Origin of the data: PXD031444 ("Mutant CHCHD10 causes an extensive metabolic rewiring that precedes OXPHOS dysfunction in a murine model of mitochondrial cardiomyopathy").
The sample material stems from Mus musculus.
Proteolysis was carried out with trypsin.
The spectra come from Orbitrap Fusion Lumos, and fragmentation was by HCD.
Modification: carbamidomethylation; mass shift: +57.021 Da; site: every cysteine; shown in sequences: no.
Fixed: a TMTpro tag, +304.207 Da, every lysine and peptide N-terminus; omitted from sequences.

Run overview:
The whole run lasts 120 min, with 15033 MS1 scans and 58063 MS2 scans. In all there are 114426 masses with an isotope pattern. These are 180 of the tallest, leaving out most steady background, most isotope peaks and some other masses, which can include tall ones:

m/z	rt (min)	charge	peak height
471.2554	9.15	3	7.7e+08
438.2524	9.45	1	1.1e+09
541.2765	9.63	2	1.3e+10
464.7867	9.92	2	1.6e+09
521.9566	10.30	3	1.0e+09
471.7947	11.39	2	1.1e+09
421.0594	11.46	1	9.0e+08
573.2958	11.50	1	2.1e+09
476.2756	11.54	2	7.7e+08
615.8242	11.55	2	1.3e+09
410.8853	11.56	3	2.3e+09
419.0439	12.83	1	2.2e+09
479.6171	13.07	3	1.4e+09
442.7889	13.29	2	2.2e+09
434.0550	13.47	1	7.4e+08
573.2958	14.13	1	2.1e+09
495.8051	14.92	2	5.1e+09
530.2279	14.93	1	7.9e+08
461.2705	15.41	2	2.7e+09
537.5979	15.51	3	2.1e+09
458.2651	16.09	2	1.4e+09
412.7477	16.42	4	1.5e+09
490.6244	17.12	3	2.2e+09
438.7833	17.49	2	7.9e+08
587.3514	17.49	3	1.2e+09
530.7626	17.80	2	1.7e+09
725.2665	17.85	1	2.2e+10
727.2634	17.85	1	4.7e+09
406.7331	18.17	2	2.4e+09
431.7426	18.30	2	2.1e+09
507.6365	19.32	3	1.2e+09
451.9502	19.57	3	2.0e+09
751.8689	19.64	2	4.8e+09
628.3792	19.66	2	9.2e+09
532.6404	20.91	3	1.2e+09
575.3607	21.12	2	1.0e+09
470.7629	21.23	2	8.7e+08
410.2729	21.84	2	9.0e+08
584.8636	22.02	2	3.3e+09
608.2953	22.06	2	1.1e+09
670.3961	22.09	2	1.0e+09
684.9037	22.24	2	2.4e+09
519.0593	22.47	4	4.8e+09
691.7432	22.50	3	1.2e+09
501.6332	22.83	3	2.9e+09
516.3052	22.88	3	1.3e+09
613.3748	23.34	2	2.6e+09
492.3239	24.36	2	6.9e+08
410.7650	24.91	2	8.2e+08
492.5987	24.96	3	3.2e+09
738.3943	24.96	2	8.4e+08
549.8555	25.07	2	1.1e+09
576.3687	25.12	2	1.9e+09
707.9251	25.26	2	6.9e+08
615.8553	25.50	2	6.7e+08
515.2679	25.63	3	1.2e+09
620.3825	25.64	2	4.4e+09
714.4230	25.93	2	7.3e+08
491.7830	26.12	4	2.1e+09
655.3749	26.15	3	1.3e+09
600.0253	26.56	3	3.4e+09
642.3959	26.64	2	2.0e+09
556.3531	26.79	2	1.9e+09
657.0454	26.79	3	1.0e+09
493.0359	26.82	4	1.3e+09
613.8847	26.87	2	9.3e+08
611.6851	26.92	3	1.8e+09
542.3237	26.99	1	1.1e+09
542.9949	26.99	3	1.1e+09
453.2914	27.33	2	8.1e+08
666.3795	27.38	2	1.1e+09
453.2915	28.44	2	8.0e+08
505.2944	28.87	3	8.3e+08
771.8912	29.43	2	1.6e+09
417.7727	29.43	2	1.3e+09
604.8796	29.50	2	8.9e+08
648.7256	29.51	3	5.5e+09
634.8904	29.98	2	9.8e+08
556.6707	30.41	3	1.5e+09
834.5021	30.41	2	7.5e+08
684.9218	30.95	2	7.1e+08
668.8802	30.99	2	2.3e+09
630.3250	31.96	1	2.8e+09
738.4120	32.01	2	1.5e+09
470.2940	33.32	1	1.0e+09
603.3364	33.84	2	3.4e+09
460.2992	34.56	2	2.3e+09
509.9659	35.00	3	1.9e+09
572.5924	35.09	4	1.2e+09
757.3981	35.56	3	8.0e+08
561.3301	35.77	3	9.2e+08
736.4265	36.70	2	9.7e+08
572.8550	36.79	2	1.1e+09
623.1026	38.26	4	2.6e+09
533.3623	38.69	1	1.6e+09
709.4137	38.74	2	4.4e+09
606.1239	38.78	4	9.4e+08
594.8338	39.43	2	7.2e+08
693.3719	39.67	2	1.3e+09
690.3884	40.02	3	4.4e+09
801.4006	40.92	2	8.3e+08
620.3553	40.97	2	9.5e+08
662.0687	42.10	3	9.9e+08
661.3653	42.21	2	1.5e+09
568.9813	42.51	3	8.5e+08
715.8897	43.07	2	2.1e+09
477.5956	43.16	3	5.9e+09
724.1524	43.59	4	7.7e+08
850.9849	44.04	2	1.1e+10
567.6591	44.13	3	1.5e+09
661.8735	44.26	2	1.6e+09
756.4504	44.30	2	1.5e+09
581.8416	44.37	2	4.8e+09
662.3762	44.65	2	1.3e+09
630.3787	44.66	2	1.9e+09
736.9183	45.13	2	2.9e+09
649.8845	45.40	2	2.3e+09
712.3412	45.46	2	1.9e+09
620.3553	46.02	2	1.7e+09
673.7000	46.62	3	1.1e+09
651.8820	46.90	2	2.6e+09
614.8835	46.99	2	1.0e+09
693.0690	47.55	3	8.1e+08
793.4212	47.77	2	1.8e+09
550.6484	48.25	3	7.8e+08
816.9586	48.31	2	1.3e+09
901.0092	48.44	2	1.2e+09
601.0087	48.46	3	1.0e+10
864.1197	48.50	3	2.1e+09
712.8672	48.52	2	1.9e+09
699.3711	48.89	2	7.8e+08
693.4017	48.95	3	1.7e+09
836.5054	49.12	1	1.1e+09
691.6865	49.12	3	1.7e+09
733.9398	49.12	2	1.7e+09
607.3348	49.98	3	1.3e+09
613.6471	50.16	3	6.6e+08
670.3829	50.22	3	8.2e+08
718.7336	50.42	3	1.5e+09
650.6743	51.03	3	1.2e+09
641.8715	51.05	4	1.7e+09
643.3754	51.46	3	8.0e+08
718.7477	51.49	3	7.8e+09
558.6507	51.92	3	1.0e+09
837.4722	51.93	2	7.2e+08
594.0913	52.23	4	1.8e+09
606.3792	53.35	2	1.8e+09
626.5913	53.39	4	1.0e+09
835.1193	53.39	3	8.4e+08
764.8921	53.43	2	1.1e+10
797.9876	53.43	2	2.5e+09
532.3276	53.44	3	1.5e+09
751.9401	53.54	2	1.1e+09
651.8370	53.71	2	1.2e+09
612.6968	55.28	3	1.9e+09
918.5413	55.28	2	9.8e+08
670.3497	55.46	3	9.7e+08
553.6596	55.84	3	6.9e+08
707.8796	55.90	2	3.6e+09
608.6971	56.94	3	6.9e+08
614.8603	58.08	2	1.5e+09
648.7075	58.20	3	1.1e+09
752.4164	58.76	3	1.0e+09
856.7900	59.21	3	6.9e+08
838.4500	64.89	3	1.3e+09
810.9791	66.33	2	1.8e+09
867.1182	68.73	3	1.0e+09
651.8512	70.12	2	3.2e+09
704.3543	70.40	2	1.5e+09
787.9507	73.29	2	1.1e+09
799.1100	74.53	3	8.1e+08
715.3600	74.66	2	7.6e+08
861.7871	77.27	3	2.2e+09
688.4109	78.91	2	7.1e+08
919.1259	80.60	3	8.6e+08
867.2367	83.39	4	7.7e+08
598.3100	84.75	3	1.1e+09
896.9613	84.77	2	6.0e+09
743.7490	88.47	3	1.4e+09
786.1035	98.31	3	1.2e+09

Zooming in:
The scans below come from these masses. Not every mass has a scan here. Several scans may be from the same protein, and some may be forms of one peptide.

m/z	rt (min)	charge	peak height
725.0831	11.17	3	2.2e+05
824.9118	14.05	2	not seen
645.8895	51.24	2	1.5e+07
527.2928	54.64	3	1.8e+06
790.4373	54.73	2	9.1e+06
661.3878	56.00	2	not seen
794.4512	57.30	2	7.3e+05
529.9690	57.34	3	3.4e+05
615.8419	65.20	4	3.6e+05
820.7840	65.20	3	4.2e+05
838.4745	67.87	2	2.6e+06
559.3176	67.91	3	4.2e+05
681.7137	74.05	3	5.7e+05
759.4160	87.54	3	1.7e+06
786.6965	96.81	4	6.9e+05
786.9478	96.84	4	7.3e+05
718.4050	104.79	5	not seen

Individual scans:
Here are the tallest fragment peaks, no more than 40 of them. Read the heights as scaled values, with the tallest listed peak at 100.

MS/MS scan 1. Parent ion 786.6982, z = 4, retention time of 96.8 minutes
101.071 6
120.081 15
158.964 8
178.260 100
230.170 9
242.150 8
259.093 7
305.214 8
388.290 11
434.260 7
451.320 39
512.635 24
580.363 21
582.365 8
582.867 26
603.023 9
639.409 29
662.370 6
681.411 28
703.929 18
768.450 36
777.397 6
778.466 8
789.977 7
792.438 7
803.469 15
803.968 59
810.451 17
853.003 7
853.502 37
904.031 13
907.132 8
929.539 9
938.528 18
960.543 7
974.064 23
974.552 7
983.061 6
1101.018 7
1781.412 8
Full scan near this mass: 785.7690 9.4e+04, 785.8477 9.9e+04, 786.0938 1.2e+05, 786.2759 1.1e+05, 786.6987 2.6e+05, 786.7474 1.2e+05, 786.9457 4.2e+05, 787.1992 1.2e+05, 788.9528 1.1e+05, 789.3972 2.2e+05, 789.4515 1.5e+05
Ions assigned: y_1 +K at 451.320; y_2 +E at 580.363; y_3 +T at 681.411; y_4 +E at 810.451; b_5²⁺ at 582.867; b_6²⁺ +L at 639.409; b_7²⁺ +E at 703.929; b_8²⁺ +E at 768.450; b_9²⁺ +A at 803.968; b_10²⁺ +V at 853.502; b_11²⁺ +T at 904.031; b_13²⁺ +SA at 983.061; y_4-H2O at 792.438; b_13-H2O²⁺ at 974.064; b_13-NH3²⁺ at 974.552; internal LQ at 242.150; internal EE at 259.093; immonium Q at 101.071; tag ion at 305.214
Best hit: VAQKELEEAVTSALQQETEK
Confidence in the match: 0.99
Protein: Microtubule-actin cross-linking factor 1, isoforms 1/2/3/4 (Macf1, Q9QXZ0)

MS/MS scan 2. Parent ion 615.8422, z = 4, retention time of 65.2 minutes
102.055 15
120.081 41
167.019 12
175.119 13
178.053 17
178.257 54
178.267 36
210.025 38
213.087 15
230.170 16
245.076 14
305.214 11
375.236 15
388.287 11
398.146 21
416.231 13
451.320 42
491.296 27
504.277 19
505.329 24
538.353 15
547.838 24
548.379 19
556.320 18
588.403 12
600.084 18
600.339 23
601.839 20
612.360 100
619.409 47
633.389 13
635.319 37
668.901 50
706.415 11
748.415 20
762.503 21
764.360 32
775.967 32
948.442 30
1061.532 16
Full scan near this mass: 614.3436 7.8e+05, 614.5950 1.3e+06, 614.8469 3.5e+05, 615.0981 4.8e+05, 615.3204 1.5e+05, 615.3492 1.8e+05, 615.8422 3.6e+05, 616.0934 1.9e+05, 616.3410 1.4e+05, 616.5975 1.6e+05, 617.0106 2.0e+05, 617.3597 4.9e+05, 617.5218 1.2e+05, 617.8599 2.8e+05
Ions assigned: y_1 +K at 451.320; y_3 +PA at 619.409; y_8²⁺ at 600.339; y_10²⁺ +VL at 706.415; b_2 +SL at 505.329; b_3 +Q at 633.389; b_4 +D at 748.415; immonium E at 102.055; tag ion at 305.214
Best hit: SLQDTAEVLSLENHPAK
Confidence in the match: 0.90
Protein: Microtubule-actin cross-linking factor 1, isoforms 1/2/3/4 (Macf1, Q9QXZ0)

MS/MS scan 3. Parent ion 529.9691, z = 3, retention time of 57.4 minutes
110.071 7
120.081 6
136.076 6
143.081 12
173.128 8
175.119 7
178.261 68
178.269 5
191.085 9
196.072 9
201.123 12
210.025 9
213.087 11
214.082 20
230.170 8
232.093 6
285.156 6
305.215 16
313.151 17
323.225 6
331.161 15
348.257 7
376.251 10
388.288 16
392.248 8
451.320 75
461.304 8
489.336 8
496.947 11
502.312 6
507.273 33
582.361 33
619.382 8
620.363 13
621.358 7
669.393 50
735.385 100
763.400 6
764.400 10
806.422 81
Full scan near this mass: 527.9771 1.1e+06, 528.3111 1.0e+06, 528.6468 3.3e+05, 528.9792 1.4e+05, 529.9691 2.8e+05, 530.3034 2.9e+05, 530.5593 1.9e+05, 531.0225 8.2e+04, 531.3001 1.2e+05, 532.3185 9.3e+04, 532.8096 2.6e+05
Ions assigned: y_1 +K at 451.320; y_2 +M at 582.361; y_3 +S at 669.393; b_1 +S at 392.248; b_2 +D at 507.273; b_3 +L at 620.363; b_4 +D at 735.385; b_5 +A at 806.422; internal IS-CO at 173.128; internal IS at 201.123; tag ion at 305.215
Best hit: SDLDAISMK
Confidence in the match: 0.99
Protein: Microtubule-actin cross-linking factor 1, isoforms 1/2/3/4 (Macf1, Q9QXZ0)

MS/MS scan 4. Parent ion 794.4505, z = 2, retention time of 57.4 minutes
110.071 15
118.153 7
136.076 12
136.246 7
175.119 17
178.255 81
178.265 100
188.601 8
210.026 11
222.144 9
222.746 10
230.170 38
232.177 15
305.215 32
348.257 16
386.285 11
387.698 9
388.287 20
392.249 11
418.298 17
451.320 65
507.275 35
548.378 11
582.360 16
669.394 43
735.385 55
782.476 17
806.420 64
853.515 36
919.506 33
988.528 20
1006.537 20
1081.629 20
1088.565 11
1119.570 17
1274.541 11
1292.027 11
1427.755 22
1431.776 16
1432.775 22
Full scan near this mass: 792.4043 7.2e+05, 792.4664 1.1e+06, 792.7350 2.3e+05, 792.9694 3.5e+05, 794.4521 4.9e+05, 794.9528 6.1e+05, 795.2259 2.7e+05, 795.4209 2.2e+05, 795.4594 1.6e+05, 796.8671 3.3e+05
Same neutral mass as scan 3, in a different charge state and at about the same time. The peaks in common include that scan's b_1, b_2, b_4, b_5, y_1, y_2 and y_3.
Ions assigned: y_1 +K at 451.320; y_2 +M at 582.360; y_3 +S at 669.394; y_4 +I at 782.476; y_5 +A at 853.515; y_7 +LD at 1081.629; b_1 +S at 392.249; b_2 +D at 507.275; b_4 +LD at 735.385; b_5 +A at 806.420; b_6 +I at 919.506; b_7 +S at 1006.537; b_7-H2O at 988.528; b_8-H2O at 1119.570; tag ion at 305.215
Best hit: SDLDAISMK
Confidence in the match: 0.99
Protein: Microtubule-actin cross-linking factor 1, isoforms 1/2/3/4 (Macf1, Q9QXZ0)

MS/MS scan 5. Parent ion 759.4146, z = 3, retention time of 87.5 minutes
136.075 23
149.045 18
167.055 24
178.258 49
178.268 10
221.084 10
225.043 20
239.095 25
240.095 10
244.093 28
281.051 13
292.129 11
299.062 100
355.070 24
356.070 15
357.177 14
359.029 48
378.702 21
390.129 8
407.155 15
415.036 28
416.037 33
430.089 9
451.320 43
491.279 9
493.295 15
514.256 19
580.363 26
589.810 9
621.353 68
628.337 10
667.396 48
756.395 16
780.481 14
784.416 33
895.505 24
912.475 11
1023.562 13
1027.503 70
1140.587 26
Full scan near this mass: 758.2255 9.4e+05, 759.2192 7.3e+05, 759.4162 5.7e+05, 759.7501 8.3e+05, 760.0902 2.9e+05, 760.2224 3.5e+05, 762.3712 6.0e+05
Ions assigned: y_1 +K at 451.320; y_2 +E at 580.363; y_3 +S at 667.396; y_4 +L at 780.481; y_5 +D at 895.505; y_6 +Q at 1023.562; b_2 +ST at 493.295; b_3 +Q at 621.353; b_4 +Y at 784.416; b_5 +Q at 912.475; b_6 +D at 1027.503; b_7 +L at 1140.587; internal QD at 244.093; internal QY at 292.129; internal QDL at 357.177; internal YQD at 407.155; immonium Y at 136.075
Best hit: STQYQDLLQDLSEK
Confidence in the match: 0.99
Protein: Microtubule-actin cross-linking factor 1, isoforms 1/2/3/4 (Macf1, Q9QXZ0)

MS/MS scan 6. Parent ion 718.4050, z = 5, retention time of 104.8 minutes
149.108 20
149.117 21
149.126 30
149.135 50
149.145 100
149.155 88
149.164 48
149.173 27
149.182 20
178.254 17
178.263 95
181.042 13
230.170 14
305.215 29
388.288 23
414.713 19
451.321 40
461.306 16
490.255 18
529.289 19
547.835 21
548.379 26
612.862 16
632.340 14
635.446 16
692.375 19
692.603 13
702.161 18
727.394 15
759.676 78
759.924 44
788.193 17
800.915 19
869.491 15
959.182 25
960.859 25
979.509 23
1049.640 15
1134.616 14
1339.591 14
Ions assigned: nothing assigned
Best hit: unknown

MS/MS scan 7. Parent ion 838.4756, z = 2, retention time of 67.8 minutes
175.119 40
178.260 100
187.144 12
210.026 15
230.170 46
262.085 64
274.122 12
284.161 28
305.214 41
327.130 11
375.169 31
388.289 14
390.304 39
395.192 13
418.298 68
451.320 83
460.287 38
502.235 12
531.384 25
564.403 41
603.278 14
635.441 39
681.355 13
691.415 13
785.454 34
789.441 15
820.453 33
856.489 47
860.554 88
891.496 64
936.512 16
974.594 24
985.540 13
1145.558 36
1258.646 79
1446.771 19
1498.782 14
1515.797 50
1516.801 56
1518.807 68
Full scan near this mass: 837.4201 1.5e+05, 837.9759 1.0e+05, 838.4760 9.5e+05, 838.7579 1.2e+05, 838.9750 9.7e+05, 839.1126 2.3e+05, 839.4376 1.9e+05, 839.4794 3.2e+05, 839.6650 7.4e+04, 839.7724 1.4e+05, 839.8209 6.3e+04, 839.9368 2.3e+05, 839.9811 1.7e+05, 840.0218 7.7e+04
Ions assigned: y_1 +R at 175.119; y_4 +SVV at 460.287; y_7 +PVE at 785.454; y_8 +A at 856.489; y_9 +E at 985.540; y_10 +C at 1145.558; y_11 +L at 1258.646; b_1 +I at 418.298; b_2 +L at 531.384; b_3 +C at 691.415; b_4 +E at 820.453; b_5 +A at 891.496; a_1 at 390.304; tag ion at 305.214
Best hit: ILCEAPVESVVR
Confidence in the match: 0.99
Protein: Aspartate--tRNA ligase, mitochondrial (Dars2, Q8BIP0)

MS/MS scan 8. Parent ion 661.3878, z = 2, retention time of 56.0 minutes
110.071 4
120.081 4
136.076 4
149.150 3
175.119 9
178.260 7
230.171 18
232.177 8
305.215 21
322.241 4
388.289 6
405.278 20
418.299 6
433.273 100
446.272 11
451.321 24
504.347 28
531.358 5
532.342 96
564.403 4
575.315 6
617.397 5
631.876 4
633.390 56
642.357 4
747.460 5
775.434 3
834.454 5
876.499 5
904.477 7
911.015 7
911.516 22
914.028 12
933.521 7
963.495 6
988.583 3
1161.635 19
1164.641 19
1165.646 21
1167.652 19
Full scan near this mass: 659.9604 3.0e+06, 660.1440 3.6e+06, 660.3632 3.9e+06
Ions assigned: y_1 +R at 175.119; y_4 +GLT at 446.272; y_5 +E at 575.315; y_8 +SLE at 904.477; b_1 +L at 418.299; b_4 +SLE at 747.460; b_5 +E at 876.499; b_6 +G at 933.521; tag ion at 305.215
Best hit: LSLEEGLTR
Confidence in the match: 0.90
Protein: Microtubule-actin cross-linking factor 1, isoforms 1/2/3/4 (Macf1, Q9QXZ0)

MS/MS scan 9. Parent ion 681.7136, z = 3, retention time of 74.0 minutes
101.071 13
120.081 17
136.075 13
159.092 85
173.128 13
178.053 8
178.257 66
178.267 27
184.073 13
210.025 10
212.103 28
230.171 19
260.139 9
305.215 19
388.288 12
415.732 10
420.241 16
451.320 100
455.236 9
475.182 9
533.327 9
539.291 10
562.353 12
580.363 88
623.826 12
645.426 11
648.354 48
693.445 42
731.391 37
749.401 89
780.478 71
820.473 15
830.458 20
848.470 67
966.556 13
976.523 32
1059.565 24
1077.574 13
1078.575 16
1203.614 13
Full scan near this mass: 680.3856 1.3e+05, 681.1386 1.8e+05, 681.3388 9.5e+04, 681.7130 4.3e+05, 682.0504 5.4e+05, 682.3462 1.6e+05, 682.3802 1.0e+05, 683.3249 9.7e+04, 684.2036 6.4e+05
Ions assigned: y_1 +K at 451.320; y_2 +E at 580.363; y_3 +L at 693.445; y_4 +S at 780.478; y_5 +W at 966.556; b_1 +D at 420.241; b_2 +L at 533.327; b_3 +D at 648.354; b_4 +T at 749.401; b_5 +V at 848.470; b_6 +Q at 976.523; b_7 +T at 1077.574; y_2-H2O at 562.353; b_4-H2O at 731.391; b_5-H2O at 830.458; b_7-H2O at 1059.565; a_5 at 820.473; immonium Q at 101.071; immonium W at 159.092; tag ion at 305.215; b_7 13C at 1078.575
Best hit: DLDTVQTWSLEK
Confidence in the match: 0.99
Protein: Microtubule-actin cross-linking factor 1, isoforms 1/2/3/4 (Macf1, Q9QXZ0)

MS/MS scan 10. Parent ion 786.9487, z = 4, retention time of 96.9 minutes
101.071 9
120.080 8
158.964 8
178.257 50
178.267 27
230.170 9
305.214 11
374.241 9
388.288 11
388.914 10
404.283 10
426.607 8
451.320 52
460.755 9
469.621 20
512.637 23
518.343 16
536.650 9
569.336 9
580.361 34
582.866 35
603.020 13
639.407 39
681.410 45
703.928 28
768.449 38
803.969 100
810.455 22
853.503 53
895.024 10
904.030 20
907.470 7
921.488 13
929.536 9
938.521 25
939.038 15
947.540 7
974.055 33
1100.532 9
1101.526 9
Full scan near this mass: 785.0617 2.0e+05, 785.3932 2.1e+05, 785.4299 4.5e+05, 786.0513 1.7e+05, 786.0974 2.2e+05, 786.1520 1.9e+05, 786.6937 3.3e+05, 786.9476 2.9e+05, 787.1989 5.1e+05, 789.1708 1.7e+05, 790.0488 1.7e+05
Ions assigned: y_1 +K at 451.320; y_2 +E at 580.361; y_3 +T at 681.410; y_4 +E at 810.455; b_1 +V at 404.283; b_4²⁺ +AQK at 518.343; b_5²⁺ +E at 582.866; b_6²⁺ +L at 639.407; b_7²⁺ +E at 703.928; b_8²⁺ +E at 768.449; b_9²⁺ +A at 803.969; b_10²⁺ +V at 853.503; b_11²⁺ +T at 904.030; b_12²⁺ +S at 947.540; y_5-NH3 at 921.488; y_5-H2O²⁺ at 460.755; b_11-H2O²⁺ at 895.024; b_12-NH3²⁺ at 939.038; b_13-H2O²⁺ at 974.055; immonium Q at 101.071; tag ion at 305.214
Best hit: VAQKELEEAVTSALQQETEK as its M+1 isotope
Confidence in the match: 0.99
Protein: Microtubule-actin cross-linking factor 1, isoforms 1/2/3/4 (Macf1, Q9QXZ0)

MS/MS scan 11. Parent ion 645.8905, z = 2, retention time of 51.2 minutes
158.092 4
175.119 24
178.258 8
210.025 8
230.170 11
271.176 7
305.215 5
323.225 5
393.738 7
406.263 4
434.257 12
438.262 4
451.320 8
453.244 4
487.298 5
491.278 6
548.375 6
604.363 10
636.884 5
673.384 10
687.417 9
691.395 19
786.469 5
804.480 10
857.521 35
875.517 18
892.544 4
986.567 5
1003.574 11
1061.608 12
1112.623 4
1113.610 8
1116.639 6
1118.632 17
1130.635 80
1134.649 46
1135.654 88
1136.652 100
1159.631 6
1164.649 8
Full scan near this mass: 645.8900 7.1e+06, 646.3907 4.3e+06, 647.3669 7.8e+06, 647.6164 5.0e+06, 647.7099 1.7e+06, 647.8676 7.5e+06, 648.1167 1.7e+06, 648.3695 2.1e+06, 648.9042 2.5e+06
Ions assigned: y_1 +R at 175.119; y_4 +AQI at 487.298; y_6 +SI at 687.417; y_8 +GI at 857.521; b_1 +E at 434.257; b_2 +G at 491.278; b_3 +I at 604.363; b_4 +S at 691.395; b_5 +I at 804.480; b_6 +A at 875.517; b_7 +Q at 1003.574; y_1-NH3 at 158.092; y_2-NH3 at 271.176; b_4-H2O at 673.384; b_5-H2O at 786.469; a_1 at 406.263; prec-H2O²⁺ at 636.884; tag ion at 305.215
Best hit: EGISIAQIR
Confidence in the match: 0.99
Protein: Transcription termination factor 2, mitochondrial (Mterf2, Q8BKY8)

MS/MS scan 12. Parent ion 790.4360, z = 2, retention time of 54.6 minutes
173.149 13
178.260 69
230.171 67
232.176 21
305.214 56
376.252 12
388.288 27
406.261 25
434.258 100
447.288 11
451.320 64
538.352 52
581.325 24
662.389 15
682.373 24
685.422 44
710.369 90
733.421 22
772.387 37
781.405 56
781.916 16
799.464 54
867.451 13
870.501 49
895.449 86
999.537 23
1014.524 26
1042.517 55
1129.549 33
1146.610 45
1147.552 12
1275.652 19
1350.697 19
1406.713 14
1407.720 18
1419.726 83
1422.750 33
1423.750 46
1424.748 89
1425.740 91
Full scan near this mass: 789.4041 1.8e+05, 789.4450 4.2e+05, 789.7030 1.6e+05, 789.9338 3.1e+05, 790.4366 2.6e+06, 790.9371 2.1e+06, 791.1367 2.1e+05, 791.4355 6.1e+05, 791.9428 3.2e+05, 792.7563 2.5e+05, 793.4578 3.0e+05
Ions assigned: y_1 +K at 451.320; y_2 +S at 538.352; y_3 +F at 685.422; y_4 +N at 799.464; y_5 +A at 870.501; y_6 +E at 999.537; y_7 +F at 1146.610; b_1 +E at 434.258; b_2 +F at 581.325; b_3 +E at 710.369; b_4 +A at 781.405; b_5 +N at 895.449; b_6 +F at 1042.517; b_7 +S at 1129.549; a_1 at 406.261; a_3 at 682.373; a_5 at 867.451; a_6 at 1014.524; prec-NH3²⁺ at 781.916; tag ion at 305.214
Best hit: EFEANFSK
Confidence in the match: 0.99
Protein: Transcription termination factor 2, mitochondrial (Mterf2, Q8BKY8)

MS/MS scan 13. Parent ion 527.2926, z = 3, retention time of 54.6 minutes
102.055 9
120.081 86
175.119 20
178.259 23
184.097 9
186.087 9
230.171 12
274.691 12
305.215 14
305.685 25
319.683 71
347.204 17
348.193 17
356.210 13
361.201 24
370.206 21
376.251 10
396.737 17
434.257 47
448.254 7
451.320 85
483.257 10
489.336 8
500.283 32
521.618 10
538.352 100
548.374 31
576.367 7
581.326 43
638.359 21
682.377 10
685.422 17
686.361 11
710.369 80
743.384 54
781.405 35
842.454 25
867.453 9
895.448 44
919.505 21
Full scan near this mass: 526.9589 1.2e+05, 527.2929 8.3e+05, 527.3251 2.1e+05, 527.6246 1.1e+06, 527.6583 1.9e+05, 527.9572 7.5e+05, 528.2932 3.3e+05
Same neutral mass as scan 12, at another charge and at about the same time. Shared peaks include scan 12's b_1, b_2, b_3, b_4, b_5, y_1, y_2 and y_3.
Ions assigned: y_1 +K at 451.320; y_2 +S at 538.352; y_3 +F at 685.422; b_1 +E at 434.257; b_2 +F at 581.326; b_3 +E at 710.369; b_4 +A at 781.405; b_5 +N at 895.448; a_3 at 682.377; a_5 at 867.453; prec-NH3³⁺ at 521.618; internal AN at 186.087; immonium E at 102.055; immonium F at 120.081; tag ion at 305.215
Best hit: EFEANFSK
Confidence in the match: 0.99
Protein: Transcription termination factor 2, mitochondrial (Mterf2, Q8BKY8)

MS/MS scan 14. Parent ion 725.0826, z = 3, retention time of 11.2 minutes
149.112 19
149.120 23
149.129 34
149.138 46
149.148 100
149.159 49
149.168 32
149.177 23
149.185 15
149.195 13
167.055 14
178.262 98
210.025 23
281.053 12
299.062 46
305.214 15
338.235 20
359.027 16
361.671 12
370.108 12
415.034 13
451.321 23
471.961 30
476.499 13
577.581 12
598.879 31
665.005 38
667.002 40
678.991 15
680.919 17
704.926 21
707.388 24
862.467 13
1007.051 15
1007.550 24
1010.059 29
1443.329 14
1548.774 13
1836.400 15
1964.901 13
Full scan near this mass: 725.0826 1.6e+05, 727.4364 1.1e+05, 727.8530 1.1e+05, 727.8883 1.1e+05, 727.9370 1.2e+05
Ions assigned: nothing assigned
Best hit: none found

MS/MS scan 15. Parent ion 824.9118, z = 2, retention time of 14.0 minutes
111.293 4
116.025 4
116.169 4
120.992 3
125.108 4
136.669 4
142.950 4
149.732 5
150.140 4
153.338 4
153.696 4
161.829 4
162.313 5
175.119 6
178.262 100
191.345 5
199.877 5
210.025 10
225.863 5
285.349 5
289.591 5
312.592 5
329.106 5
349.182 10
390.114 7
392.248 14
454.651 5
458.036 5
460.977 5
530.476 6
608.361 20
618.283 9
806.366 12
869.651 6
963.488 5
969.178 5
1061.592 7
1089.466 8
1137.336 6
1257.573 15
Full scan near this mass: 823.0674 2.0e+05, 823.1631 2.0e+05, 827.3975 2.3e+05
Ions assigned: nothing assigned
Best hit: no confident match

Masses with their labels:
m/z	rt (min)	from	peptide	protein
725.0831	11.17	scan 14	unknown	-
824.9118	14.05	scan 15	unknown	-
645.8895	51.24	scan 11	EGISIAQIR	Mterf2
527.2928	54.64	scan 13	EFEANFSK	Mterf2
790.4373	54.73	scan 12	EFEANFSK	Mterf2
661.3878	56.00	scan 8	LSLEEGLTR	Macf1
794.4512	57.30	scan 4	SDLDAISMK	Macf1
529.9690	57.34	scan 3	SDLDAISMK	Macf1
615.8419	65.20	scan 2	SLQDTAEVLSLENHPAK	Macf1
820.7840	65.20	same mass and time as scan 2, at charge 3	SLQDTAEVLSLENHPAK	Macf1
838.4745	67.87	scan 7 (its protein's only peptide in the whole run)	ILCEAPVESVVR	Dars2 (rests on one peptide)
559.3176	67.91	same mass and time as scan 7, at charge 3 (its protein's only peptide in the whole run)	ILCEAPVESVVR	Dars2 (rests on one peptide)
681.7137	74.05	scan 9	DLDTVQTWSLEK	Macf1
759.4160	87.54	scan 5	STQYQDLLQDLSEK	Macf1
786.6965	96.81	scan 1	VAQKELEEAVTSALQQETEK	Macf1
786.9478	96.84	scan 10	VAQKELEEAVTSALQQETEK as its M+1 isotope	Macf1
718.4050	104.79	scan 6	unknown	-

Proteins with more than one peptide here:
- Scans 1, 2, 3, 4, 5, 8, 9 and 10: 6 peptides of Microtubule-actin cross-linking factor 1, isoforms 1/2/3/4 (Macf1, Q9QXZ0). These scans cover residues 738-754, 966-977, 1106-1114, 1598-1606, 3680-3699 and 4649-4662 of its 7354 residues.
- Scans 11, 12 and 13: 2 peptides of Transcription termination factor 2, mitochondrial (Mterf2, Q8BKY8). These scans cover residues 309-317 and 358-365 of its 385 residues.